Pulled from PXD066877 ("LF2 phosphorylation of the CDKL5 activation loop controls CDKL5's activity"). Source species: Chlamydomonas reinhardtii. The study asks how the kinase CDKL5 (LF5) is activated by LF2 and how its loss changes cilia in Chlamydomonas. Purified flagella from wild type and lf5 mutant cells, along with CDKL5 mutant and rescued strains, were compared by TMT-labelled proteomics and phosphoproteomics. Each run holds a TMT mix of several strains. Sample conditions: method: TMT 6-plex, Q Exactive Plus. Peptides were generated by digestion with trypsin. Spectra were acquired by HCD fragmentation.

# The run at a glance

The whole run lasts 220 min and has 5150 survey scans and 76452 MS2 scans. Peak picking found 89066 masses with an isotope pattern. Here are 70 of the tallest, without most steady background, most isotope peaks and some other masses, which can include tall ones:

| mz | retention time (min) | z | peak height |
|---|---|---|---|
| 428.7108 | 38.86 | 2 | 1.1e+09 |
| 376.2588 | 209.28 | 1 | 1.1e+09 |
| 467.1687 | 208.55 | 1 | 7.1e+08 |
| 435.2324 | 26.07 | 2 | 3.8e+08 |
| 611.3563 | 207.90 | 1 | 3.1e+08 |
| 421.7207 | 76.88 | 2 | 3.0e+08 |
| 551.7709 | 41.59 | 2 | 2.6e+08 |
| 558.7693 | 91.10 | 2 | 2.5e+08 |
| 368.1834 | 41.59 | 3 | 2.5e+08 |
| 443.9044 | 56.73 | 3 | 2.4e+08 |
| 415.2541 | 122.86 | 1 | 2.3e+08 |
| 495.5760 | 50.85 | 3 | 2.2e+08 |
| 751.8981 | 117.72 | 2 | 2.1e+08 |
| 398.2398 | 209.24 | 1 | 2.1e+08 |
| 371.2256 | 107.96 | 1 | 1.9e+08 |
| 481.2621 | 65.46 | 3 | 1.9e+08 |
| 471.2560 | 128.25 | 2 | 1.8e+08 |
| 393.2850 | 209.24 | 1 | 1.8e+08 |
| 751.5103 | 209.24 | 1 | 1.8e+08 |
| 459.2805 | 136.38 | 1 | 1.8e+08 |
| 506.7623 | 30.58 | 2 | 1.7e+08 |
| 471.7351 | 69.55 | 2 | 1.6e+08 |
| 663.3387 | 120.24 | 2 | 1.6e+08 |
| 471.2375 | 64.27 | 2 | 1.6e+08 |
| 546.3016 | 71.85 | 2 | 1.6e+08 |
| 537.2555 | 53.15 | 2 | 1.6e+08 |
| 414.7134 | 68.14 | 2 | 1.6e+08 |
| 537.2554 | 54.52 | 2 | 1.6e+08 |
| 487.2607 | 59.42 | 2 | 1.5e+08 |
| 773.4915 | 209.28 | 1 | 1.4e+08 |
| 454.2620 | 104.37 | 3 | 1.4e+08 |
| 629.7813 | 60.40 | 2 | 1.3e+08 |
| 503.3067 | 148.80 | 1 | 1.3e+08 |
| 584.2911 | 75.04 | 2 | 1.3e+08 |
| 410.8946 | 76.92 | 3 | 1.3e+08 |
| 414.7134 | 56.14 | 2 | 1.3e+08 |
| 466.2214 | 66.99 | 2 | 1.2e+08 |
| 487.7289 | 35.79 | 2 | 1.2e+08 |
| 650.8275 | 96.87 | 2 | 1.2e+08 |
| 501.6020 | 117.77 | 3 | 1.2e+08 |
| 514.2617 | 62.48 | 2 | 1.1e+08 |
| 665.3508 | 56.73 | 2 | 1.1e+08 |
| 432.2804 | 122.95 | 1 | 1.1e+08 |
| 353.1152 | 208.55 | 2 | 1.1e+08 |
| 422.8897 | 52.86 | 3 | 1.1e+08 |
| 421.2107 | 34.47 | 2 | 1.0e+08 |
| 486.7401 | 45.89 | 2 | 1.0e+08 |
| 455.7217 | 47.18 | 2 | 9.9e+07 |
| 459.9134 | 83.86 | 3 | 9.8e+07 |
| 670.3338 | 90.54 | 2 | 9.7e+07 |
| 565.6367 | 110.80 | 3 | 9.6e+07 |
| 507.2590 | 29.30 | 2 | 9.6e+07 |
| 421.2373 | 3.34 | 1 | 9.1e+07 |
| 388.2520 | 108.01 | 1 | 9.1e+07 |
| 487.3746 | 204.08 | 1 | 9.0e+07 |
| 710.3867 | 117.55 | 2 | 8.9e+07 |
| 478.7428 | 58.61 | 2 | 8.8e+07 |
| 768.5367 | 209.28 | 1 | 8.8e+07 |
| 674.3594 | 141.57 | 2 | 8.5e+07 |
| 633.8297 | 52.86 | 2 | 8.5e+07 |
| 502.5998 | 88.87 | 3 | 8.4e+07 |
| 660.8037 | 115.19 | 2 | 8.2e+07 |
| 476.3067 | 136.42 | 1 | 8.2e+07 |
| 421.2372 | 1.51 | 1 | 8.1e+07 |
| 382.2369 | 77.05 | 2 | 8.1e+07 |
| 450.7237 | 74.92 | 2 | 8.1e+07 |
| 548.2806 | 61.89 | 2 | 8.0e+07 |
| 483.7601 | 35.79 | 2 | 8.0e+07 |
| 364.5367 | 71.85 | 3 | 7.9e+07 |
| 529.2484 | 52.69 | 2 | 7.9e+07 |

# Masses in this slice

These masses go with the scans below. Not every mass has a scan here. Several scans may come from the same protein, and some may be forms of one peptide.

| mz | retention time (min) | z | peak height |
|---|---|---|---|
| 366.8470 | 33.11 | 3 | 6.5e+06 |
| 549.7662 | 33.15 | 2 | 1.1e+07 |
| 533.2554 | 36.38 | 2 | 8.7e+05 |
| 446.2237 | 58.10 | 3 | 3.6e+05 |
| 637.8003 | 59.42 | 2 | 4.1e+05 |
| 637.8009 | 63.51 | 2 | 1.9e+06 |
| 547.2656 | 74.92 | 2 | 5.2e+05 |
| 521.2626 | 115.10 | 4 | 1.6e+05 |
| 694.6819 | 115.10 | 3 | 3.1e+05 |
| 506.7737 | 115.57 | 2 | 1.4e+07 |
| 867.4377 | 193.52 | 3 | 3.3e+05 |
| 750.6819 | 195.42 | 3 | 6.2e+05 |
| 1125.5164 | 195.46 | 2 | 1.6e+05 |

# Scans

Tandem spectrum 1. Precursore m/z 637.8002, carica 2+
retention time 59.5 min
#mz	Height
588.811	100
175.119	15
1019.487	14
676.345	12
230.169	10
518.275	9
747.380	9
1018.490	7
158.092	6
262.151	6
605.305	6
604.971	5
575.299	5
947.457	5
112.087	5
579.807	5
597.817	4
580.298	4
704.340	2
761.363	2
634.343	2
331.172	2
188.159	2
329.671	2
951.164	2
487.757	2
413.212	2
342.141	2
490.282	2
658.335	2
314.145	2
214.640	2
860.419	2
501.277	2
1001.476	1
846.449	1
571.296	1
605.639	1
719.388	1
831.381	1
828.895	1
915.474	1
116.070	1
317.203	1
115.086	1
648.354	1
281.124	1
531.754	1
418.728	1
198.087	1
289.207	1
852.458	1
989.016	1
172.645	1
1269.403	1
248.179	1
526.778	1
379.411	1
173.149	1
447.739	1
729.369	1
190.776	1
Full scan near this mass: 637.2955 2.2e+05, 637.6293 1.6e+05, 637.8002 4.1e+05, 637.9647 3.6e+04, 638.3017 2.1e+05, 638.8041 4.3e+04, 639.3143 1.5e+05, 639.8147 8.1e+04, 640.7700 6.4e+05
Hits: {"[+229.1629]-SNSASAVS[+79.9663]SR": "95%"}
Interpreted peaks:
112.087,imm. R-NH3
158.092,y1-NH3
175.119,y1
230.169,cleaved tag
262.151,y2
289.207,a1
317.203,b1
331.172,y3-H3PO4
490.282,a3
501.277,y5-H3PO4
518.275,b3
588.811,p-H3PO4^2
648.354,a5
658.335,b5-H2O
676.345,b5
719.388,a6
729.369,b6-H2O
747.380,b6
846.449,b7
860.419,y9-H3PO4
915.474,b8-H3PO4

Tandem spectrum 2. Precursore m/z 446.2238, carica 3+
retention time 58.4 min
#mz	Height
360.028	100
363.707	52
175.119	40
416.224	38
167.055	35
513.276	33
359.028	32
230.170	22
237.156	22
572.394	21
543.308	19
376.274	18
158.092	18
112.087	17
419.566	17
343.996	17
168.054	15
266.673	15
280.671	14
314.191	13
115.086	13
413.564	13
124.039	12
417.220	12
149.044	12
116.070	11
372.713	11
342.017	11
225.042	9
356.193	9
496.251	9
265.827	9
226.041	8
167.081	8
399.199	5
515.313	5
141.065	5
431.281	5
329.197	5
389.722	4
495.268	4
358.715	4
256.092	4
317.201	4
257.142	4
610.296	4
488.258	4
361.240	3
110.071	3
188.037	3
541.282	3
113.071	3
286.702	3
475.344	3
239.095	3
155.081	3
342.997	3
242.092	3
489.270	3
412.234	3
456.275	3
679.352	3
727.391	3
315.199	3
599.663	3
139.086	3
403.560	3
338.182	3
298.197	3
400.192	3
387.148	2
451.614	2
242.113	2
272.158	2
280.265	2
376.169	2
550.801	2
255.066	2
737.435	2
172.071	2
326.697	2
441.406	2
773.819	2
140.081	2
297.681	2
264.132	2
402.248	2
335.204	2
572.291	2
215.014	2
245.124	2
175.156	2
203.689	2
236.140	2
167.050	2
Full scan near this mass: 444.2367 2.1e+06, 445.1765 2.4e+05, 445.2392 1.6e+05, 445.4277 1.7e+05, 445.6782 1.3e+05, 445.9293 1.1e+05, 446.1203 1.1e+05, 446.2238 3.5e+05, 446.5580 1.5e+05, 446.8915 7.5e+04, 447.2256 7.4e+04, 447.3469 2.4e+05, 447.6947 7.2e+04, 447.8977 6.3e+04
Hits: {"[+229.1629]-SRSPS[+79.9663]PPGSR": "98%"}
Interpreted peaks:
112.087,imm. R-NH3
158.092,y1-NH3
175.119,y1
230.170,cleaved tag
237.156,b2^2
242.113,internal PGS
245.124,y2-NH3
257.142,y5^2
272.158,b3-NH3^2
280.671,b3^2
317.201,b1
329.197,b4^2
363.707,b5-H3PO4^2
399.199,y4-NH3
412.234,b6-H3PO4^2
413.564,p-H3PO4^3
416.224,y4
456.275,b2-NH3
489.270,b8-H3PO4^2
495.268,y5-H2O
496.251,y5-NH3
513.276,y5
543.308,b3-NH3
679.352,y7-H3PO4

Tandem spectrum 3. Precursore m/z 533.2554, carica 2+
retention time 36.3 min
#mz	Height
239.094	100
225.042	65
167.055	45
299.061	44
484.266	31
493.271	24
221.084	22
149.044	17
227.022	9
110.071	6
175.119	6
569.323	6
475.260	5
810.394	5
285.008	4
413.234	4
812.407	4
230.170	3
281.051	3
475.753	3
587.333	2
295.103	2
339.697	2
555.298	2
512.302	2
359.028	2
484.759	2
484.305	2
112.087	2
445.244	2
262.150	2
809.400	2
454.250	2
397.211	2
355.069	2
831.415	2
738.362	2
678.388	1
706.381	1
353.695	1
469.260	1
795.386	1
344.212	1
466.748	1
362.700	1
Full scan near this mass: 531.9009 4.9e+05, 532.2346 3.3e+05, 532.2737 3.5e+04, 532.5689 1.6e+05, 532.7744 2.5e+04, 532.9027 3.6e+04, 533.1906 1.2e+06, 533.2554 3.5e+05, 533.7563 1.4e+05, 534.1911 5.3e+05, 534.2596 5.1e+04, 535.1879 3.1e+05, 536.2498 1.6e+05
Hits: {"[+229.1629]-GGS[+79.9663]VGHSR": "70%"}
Interpreted peaks:
110.071,imm. H
112.087,imm. R-NH3
175.119,y1
230.170,cleaved tag
262.150,y2
344.212,b2
353.695,b6-H3PO4^2
397.211,b7-H3PO4^2
413.234,b3-H3PO4
484.266,p-H3PO4^2
512.302,b4-H3PO4
555.298,y5
569.323,b5-H3PO4
706.381,b6-H3PO4

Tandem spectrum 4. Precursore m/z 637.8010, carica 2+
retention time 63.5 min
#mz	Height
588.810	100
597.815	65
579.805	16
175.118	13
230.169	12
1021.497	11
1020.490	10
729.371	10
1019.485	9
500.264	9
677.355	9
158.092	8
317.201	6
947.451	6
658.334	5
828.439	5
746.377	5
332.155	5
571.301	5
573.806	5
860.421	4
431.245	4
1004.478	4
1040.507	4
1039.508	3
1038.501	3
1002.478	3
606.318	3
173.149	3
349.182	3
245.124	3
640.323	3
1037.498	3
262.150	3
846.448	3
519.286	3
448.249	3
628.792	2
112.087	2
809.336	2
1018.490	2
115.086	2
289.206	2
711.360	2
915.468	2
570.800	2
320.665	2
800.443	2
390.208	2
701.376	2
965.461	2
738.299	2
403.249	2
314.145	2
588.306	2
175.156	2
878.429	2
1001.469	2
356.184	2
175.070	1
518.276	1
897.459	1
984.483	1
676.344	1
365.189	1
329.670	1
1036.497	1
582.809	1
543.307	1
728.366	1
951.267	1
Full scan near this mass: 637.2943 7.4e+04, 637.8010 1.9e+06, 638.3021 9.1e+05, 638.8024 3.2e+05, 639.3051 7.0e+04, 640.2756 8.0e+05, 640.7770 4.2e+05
The same precursor as scan 1, but 4 min later. A modification may sit on another residue here, which would move the fragments between the two sites. Recurring here: that scan's b1, y1 and y2.
Hits: {"[+229.1629]-SNS[+79.9663]ASAVSSR": "99%"}
Interpreted peaks:
112.087,imm. R-NH3
158.092,y1-NH3
175.070,internal SS
175.118,y1
230.169,cleaved tag
245.124,y2-NH3
262.150,y2
289.206,a1
317.201,b1
332.155,y3-NH3
349.182,y3
403.249,a2
431.245,b2
448.249,y4
500.264,b3-H3PO4
519.286,y5
571.301,b4-H3PO4
588.306,y6-H2O
588.810,p-H3PO4^2
606.318,y6
628.792,p-H2O^2
658.334,b5-H3PO4
677.355,y7
729.371,b6-H3PO4
738.299,b5-H2O
746.377,y8-H3PO4
809.336,b6-H2O
828.439,b7-H3PO4
860.421,y9-H3PO4
915.468,b8-H3PO4

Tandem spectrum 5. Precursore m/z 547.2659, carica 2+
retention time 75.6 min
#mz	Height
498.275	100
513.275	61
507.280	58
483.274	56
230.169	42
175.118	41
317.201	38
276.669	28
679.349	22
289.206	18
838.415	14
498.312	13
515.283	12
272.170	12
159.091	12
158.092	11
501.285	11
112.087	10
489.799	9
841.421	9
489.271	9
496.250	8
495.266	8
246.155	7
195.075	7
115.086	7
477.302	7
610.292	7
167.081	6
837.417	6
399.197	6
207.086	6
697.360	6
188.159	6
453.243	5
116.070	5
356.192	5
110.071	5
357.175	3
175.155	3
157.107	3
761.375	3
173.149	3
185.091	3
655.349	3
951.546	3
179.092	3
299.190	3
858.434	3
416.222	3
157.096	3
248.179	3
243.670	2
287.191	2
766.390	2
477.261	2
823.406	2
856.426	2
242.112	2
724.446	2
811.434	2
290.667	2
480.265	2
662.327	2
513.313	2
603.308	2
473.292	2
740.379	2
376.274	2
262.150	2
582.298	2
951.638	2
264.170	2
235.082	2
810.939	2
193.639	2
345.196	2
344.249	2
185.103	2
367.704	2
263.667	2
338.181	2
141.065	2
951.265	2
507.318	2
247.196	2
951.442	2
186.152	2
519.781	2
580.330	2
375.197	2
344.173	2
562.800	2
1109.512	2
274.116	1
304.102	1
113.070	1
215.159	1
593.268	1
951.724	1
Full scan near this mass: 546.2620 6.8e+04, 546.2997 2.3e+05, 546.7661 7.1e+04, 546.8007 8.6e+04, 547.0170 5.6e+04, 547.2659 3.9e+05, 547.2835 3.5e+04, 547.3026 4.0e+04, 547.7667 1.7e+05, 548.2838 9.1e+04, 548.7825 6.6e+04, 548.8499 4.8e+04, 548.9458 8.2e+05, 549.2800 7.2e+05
Compared with scan 2, this peptide measures about 243.13 Da lighter. Recurring here: scan 2's b1, y1, y4 and y5.
Hits: {"[+229.1629]-SPS[+79.9663]PPGSR": "90%"}
Interpreted peaks:
112.087,imm. R-NH3
157.107,y1-H2O
158.092,y1-NH3
175.118,y1
230.169,cleaved tag
242.112,internal PGS
262.150,y2
289.206,a1
317.201,b1
399.197,y4-NH3
416.222,y4
483.274,b3-H3PO4
495.266,y5-H2O
496.250,y5-NH3
498.275,p-H3PO4^2
513.275,y5
580.330,b4-H3PO4
582.298,y6-H3PO4
679.349,y7-H3PO4

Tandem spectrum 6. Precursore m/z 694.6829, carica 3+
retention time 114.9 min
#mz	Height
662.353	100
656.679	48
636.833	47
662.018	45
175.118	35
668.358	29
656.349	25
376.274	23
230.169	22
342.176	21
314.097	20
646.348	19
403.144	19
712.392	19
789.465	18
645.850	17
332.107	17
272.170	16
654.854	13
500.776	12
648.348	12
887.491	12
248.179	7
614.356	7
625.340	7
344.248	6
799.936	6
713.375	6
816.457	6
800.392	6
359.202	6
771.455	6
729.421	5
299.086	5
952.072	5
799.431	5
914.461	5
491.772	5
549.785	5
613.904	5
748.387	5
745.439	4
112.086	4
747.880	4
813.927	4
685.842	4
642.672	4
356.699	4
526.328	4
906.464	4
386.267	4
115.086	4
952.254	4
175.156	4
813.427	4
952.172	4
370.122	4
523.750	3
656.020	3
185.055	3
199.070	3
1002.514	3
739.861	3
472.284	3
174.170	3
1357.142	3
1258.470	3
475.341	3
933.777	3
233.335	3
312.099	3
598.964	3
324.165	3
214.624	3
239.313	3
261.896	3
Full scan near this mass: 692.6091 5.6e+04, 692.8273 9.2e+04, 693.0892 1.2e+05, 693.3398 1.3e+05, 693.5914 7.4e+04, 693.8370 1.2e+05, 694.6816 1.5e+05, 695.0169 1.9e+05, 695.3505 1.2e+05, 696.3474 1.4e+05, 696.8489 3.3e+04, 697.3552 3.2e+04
Hits: {"[+229.1629]-RAS[+79.9663]ADGGRDASGLSLPSR": "99%"}
Interpreted peaks:
112.086,imm. R-NH3
175.118,y1
230.169,cleaved tag
342.176,y3-NH3
356.699,b5-H3PO4^2
359.202,y3
386.267,b1
472.284,y4
491.772,b8-H3PO4^2
526.328,b3-H3PO4
636.833,y13^2
662.018,p-H3PO4^3
662.353,p-H3PO4^3 M+1
712.392,b5-H3PO4
713.375,b13-H3PO4^2
729.421,y7
799.431,y8-NH3
813.427,b15-H3PO4^2
813.927,b15-H3PO4^2 M+1
816.457,y8
887.491,y9
1002.514,y10

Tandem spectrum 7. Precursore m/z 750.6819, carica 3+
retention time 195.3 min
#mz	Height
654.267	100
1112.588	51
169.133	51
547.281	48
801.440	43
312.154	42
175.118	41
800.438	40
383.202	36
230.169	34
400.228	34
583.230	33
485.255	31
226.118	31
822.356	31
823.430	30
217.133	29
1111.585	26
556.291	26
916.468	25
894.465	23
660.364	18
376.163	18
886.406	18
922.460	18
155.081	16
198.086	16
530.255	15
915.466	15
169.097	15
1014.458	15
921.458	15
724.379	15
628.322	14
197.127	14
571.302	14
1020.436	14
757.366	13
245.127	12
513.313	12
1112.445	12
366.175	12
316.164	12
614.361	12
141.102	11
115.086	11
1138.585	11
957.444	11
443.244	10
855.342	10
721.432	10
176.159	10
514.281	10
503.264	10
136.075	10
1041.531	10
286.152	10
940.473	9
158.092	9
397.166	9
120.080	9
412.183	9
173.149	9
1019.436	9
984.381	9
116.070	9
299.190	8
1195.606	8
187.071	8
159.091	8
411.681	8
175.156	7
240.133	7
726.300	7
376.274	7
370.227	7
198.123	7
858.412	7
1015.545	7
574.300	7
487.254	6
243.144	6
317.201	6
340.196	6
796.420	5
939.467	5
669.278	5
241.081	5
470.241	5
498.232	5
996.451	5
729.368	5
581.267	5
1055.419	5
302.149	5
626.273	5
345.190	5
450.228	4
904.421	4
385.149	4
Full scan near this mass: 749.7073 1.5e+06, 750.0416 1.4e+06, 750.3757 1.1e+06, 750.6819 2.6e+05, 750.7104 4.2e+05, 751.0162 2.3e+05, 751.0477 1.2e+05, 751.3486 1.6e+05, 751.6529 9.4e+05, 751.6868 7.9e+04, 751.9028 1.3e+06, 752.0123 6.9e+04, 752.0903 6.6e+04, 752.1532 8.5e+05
Hits: {"[+229.1629]-SGS[+79.9663]AGGEEAGPFAYLPSSTR": "90%", "[+229.1629]-S[+79.9663]GSAGGEEAGPFAYLPSSTR": "10%"}
Same sequence; the site is what is uncertain.
Interpreted peaks under the best match:
120.080,imm. F
136.075,imm. Y
158.092,y1-NH3
175.118,y1
226.118,internal AGP
230.169,cleaved tag
302.149,internal GPF
316.164,internal PFA
317.201,b1
345.190,y3-H2O
443.244,b3-H3PO4
450.228,y4
514.281,b4-H3PO4
530.255,y5-NH3
547.281,y5
571.302,b5-H3PO4
626.273,y18^3
628.322,b6-H3PO4
660.364,y6
669.278,b5
726.300,b6
757.366,b7-H3PO4
823.430,y7
855.342,b7
886.406,b8-H3PO4
894.465,y8
957.444,b9-H3PO4
984.381,b8
1014.458,b10-H3PO4
1041.531,y9
1055.419,b9
1112.445,b10
1138.585,y10
1195.606,y11

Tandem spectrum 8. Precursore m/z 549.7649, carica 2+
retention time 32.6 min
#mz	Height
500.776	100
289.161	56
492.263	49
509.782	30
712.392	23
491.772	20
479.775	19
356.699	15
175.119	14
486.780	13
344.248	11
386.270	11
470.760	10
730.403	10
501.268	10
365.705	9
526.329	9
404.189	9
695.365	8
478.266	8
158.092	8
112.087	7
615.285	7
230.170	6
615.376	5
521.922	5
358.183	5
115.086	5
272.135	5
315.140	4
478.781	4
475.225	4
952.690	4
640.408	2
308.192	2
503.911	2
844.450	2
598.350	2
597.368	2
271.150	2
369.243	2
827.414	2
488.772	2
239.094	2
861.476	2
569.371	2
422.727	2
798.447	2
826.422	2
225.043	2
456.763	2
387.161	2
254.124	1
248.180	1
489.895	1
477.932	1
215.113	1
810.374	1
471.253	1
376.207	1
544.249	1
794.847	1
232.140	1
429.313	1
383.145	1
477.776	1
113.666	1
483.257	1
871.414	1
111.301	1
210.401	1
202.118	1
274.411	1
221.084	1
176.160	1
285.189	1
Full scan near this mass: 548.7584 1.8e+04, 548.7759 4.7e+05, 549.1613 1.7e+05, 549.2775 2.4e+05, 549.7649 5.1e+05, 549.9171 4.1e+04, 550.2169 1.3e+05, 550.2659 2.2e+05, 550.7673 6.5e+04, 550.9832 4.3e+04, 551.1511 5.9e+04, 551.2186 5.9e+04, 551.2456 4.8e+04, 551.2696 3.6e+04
Hits: {"[+229.1629]-RAS[+79.9663]ADGGR": "99%"}
Interpreted peaks:
112.087,imm. R-NH3
158.092,y1-NH3
175.119,y1
215.113,y2-NH3
230.170,cleaved tag
232.140,y2
271.150,y3-H2O
272.135,y3-NH3
289.161,y3
356.699,b5-H3PO4^2
386.270,b1
387.161,y4-NH3
404.189,y4
429.313,a2
475.225,y5
500.776,p-H3PO4^2
526.329,b3-H3PO4
544.249,y6-H3PO4
597.368,b4-H3PO4
615.285,y7-H3PO4
712.392,b5-H3PO4
810.374,b5

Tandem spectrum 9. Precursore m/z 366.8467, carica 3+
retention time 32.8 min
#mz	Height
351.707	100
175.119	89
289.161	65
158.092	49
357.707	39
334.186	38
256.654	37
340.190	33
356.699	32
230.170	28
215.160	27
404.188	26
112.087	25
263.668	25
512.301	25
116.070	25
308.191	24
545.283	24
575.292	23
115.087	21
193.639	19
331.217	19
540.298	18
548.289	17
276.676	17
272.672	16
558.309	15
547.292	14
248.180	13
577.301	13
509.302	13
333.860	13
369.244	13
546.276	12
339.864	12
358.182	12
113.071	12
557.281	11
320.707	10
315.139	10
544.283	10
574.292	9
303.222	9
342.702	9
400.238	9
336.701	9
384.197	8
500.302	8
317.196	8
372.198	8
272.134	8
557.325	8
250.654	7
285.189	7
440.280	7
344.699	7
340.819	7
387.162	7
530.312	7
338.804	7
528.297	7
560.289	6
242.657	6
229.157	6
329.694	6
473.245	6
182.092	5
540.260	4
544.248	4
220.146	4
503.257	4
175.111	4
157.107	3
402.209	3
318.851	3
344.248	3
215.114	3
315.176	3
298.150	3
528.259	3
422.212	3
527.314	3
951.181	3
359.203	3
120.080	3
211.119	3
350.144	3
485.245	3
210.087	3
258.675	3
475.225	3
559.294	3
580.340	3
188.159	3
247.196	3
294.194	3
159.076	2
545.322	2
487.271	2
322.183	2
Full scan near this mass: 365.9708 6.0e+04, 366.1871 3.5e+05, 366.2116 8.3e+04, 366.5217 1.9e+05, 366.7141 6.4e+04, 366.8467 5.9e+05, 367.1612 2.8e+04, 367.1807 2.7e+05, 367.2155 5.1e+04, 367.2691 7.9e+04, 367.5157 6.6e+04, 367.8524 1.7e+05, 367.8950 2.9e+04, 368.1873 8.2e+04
Same neutral mass as scan 8, in a different charge state and at about the same time. Recurring here: scan 8's y1, y3, y4 and y5.
Hits: {"[+229.1629]-RAS[+79.9663]ADGGR": "99%"}
Interpreted peaks:
112.087,imm. R-NH3
157.107,y1-H2O
158.092,y1-NH3
175.119,y1
193.639,b1^2
215.114,y2-NH3
229.157,b2^2
230.170,cleaved tag
263.668,b3-H3PO4^2
272.134,y3-NH3
289.161,y3
334.186,p-H3PO4^3
356.699,b5-H3PO4^2
387.162,y4-NH3
404.188,y4
440.280,b2-NH3
475.225,y5
544.248,y6-H3PO4

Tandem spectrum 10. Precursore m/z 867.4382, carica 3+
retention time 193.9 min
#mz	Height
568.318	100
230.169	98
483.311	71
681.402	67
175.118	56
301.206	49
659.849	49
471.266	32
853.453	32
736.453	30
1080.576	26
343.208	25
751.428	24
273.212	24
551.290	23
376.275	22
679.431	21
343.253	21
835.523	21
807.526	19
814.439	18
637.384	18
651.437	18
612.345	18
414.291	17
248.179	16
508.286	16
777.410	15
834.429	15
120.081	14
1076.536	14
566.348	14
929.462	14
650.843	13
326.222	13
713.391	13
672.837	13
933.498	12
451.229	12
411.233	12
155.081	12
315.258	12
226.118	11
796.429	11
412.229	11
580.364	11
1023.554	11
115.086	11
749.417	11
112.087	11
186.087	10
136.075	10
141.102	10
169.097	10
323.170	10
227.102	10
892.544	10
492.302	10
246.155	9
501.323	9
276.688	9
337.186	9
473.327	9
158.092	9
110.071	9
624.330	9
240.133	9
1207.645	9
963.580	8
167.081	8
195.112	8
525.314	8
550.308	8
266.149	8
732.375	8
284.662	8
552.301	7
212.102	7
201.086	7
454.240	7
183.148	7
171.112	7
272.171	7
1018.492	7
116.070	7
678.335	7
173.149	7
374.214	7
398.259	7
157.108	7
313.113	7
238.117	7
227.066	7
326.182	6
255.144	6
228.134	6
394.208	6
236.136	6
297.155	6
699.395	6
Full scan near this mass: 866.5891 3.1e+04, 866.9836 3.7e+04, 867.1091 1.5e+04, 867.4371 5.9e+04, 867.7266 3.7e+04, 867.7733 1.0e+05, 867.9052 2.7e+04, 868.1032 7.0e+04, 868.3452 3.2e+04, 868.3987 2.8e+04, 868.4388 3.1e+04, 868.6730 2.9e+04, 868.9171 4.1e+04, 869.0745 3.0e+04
Hits: {"[+229.1629]-LAS[+79.9663]PVGVGAEDSQGGLGDLPPGAAR": "99%"}
Interpreted peaks:
112.087,imm. R-NH3
155.081,internal PG
157.108,y1-H2O
158.092,y1-NH3
171.112,internal GL
175.118,y1
186.087,internal QG
195.112,internal PP
201.086,internal AE
226.118,internal PGA
228.134,internal VGA
230.169,cleaved tag
236.136,y5^2
246.155,y2
284.662,y6^2
297.155,internal PGAA
315.258,a1
323.170,internal PPGA
343.253,b1
374.214,y4
394.208,internal PPGAA
414.291,b2
454.240,y5-NH3
471.266,y5
483.311,b3-H3PO4
551.290,y6-NH3
568.318,y6
580.364,b4-H3PO4
678.335,b4
679.431,b5-H3PO4
681.402,y7
736.453,b6-H3PO4
749.417,a5
777.410,b5
796.429,y8
834.429,b6
835.523,b7-H3PO4
853.453,y9
892.544,b8-H3PO4
933.498,b7
963.580,b9-H3PO4
1023.554,y11
1080.576,y12
1207.645,b11-H3PO4

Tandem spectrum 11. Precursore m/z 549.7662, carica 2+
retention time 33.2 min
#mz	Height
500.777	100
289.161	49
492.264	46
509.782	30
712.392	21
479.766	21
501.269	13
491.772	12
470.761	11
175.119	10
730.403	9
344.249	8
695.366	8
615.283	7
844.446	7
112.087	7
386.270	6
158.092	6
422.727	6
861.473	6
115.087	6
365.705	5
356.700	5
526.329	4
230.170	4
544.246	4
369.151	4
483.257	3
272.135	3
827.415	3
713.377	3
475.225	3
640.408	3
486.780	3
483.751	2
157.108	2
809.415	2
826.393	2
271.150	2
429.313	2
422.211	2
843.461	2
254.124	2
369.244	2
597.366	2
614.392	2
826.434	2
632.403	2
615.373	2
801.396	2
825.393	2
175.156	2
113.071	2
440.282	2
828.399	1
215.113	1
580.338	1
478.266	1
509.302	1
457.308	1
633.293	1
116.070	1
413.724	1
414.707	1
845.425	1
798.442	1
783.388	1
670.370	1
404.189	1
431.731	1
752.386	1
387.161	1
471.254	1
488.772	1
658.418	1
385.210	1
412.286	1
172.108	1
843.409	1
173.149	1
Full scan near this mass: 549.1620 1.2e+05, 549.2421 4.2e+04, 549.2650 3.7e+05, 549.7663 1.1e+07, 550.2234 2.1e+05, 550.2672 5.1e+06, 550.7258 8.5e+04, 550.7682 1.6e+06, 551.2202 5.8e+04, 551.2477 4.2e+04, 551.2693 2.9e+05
The same neutral mass as scan 9, in a different charge state and at about the same time. Shared peaks include that scan's y1, y3, y4 and y5.
Hits: {"[+229.1629]-RAS[+79.9663]ADGGR": "99%"}
Interpreted peaks:
112.087,imm. R-NH3
157.108,y1-H2O
158.092,y1-NH3
175.119,y1
215.113,y2-NH3
230.170,cleaved tag
271.150,y3-H2O
272.135,y3-NH3
289.161,y3
356.700,b5-H3PO4^2
385.210,b6-H3PO4^2
386.270,b1
387.161,y4-NH3
404.189,y4
413.724,b7-H3PO4^2
429.313,a2
440.282,b2-NH3
457.308,b2
475.225,y5
500.777,p-H3PO4^2
526.329,b3-H3PO4
544.246,y6-H3PO4
597.366,b4-H3PO4
615.283,y7-H3PO4
712.392,b5-H3PO4
826.434,b7-H3PO4

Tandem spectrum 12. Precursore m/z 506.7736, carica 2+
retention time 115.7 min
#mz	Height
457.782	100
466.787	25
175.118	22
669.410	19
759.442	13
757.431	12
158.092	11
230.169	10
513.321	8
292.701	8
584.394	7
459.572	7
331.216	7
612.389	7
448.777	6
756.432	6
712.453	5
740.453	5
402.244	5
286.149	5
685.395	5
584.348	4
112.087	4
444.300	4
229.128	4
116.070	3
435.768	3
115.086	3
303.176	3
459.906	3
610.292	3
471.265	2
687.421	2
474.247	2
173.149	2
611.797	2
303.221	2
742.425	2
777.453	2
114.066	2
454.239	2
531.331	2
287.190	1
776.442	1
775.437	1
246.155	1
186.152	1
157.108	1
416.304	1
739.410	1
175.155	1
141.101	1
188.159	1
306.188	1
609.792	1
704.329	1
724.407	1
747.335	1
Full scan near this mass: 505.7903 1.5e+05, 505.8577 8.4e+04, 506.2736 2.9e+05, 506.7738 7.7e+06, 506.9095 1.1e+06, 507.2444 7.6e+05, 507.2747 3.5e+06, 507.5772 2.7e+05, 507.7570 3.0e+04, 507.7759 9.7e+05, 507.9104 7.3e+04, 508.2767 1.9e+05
Hits: {"[+229.1629]-TLS[+79.9663]VGAR": "95%"}
Interpreted peaks:
112.087,imm. R-NH3
157.108,y1-H2O
158.092,y1-NH3
175.118,y1
229.128,y2-NH3
230.169,cleaved tag
246.155,y2
286.149,y3-NH3
303.176,y3
303.221,a1
331.216,b1
402.244,y4
416.304,a2
444.300,b2
457.782,p-H3PO4^2
471.265,y5-H3PO4
513.321,b3-H3PO4
584.348,y6-H3PO4
612.389,b4-H3PO4
669.410,b5-H3PO4
740.453,b6-H3PO4

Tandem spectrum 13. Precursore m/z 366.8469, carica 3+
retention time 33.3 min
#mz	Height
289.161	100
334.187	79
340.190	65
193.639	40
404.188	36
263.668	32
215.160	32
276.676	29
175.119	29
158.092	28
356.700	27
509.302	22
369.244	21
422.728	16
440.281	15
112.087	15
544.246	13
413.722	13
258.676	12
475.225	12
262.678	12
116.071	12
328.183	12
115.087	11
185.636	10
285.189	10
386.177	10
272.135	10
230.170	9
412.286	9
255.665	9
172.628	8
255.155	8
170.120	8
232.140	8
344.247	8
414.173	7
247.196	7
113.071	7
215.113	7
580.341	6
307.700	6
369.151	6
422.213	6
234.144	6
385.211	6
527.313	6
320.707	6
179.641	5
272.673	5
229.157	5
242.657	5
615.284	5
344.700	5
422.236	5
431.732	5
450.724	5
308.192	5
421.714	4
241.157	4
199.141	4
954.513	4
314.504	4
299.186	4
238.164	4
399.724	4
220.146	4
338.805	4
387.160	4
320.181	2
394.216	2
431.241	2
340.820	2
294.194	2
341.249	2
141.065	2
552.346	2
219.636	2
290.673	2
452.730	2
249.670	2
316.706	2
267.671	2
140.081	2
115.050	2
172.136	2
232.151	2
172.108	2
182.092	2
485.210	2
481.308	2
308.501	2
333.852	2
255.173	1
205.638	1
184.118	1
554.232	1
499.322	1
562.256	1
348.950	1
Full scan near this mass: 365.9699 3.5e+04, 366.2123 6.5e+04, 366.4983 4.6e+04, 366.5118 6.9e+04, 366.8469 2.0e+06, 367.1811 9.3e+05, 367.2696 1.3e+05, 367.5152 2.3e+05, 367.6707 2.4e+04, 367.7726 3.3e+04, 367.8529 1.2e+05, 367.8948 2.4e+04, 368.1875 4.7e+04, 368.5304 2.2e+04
Same precursor as scan 9. The peaks in common include scan 9's b1^2, b2^2, y1, y3, y4 and y5.
Hits: {"[+229.1629]-RAS[+79.9663]ADGGR": "99%"}
Interpreted peaks:
112.087,imm. R-NH3
115.050,internal GG
158.092,y1-NH3
175.119,y1
193.639,b1^2
215.113,y2-NH3
229.157,b2^2
230.170,cleaved tag
232.140,y2
263.668,b3-H3PO4^2
272.135,y3-NH3
289.161,y3
299.186,b4-H3PO4^2
334.187,p-H3PO4^3
356.700,b5-H3PO4^2
385.211,b6-H3PO4^2
386.177,y4-H2O
387.160,y4-NH3
404.188,y4
413.722,b7-H3PO4^2
440.281,b2-NH3
475.225,y5
544.246,y6-H3PO4
615.284,y7-H3PO4

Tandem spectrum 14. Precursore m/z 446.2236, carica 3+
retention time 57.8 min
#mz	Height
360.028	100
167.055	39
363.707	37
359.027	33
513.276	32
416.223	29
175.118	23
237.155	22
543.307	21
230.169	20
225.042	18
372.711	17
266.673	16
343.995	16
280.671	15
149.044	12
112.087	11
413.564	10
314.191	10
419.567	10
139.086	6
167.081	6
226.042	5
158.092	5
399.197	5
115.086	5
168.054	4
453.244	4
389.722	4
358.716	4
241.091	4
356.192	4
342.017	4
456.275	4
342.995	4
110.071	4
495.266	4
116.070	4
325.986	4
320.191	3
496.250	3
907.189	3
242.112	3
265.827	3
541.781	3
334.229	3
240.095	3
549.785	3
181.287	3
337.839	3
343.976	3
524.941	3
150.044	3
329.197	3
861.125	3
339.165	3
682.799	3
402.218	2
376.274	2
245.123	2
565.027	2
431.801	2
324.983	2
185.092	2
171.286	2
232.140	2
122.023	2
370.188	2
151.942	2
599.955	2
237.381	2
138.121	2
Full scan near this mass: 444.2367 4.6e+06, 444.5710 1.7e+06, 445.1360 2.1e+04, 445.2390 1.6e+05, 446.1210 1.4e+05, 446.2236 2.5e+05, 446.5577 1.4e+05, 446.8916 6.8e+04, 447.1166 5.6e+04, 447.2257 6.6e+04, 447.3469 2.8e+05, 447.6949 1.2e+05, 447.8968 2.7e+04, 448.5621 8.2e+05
The same precursor as scan 2. Shared peaks include that scan's b2^2, b3^2, b4^2, y1, y4 and y5.
Hits: {"[+229.1629]-SRSPS[+79.9663]PPGSR": "85%"}
Interpreted peaks:
112.087,imm. R-NH3
158.092,y1-NH3
175.118,y1
230.169,cleaved tag
237.155,b2^2
242.112,internal PGS
245.123,y2-NH3
280.671,b3^2
320.191,b4-H2O^2
329.197,b4^2
339.165,internal PPGS
363.707,b5-H3PO4^2
399.197,y4-NH3
413.564,p-H3PO4^3
416.223,y4
456.275,b2-NH3
495.266,y5-H2O
496.250,y5-NH3
513.276,y5
543.307,b3-NH3

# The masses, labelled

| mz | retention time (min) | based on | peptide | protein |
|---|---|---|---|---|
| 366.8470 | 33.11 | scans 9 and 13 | [+229.1629]-RAS[+79.9663]ADGGR | Uncharacterized protein (A0A2K3E5X0) |
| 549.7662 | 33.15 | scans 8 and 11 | [+229.1629]-RAS[+79.9663]ADGGR | Uncharacterized protein (A0A2K3E5X0) |
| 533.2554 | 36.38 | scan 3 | [+229.1629]-GGS[+79.9663]VGHSR (uncertain) | Uncharacterized protein (A0A2K3E5X0), if the peptide is right |
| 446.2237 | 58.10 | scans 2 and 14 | [+229.1629]-SRSPS[+79.9663]PPGSR | Uncharacterized protein (A0A2K3E5X0) |
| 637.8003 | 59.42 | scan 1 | [+229.1629]-SNSASAVS[+79.9663]SR | Uncharacterized protein (A0A2K3E5X0) |
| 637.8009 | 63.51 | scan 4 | [+229.1629]-SNS[+79.9663]ASAVSSR | Uncharacterized protein (A0A2K3E5X0) |
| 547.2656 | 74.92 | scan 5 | [+229.1629]-SPS[+79.9663]PPGSR | Uncharacterized protein (A0A2K3E5X0) |
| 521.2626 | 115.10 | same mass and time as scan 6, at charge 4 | [+229.1629]-RAS[+79.9663]ADGGRDASGLSLPSR | Uncharacterized protein (A0A2K3E5X0) |
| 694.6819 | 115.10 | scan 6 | [+229.1629]-RAS[+79.9663]ADGGRDASGLSLPSR | Uncharacterized protein (A0A2K3E5X0) |
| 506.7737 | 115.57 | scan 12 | [+229.1629]-TLS[+79.9663]VGAR | Uncharacterized protein (A0A2K3E5X0) |
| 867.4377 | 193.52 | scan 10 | [+229.1629]-LAS[+79.9663]PVGVGAEDSQGGLGDLPPGAAR | Uncharacterized protein (A0A2K3E5X0) |
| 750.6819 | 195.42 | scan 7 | [+229.1629]-SGS[+79.9663]AGGEEAGPFAYLPSSTR (site uncertain) | Uncharacterized protein (A0A2K3E5X0) |
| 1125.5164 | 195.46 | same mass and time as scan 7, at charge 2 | [+229.1629]-SGS[+79.9663]AGGEEAGPFAYLPSSTR (site uncertain) | Uncharacterized protein (A0A2K3E5X0) |

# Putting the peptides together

- Scans 1, 2, 4, 5, 6, 7, 8, 9, 10, 11, 12, 13 and 14: 8 peptides of Uncharacterized protein (CHLRE_01g018750v5, A0A2K3E5X0). These scans cover residues 1072-1096, 1252-1279, 1615-1624 and 1641-1667 of its 1841 residues. Scan 3 may belong here too.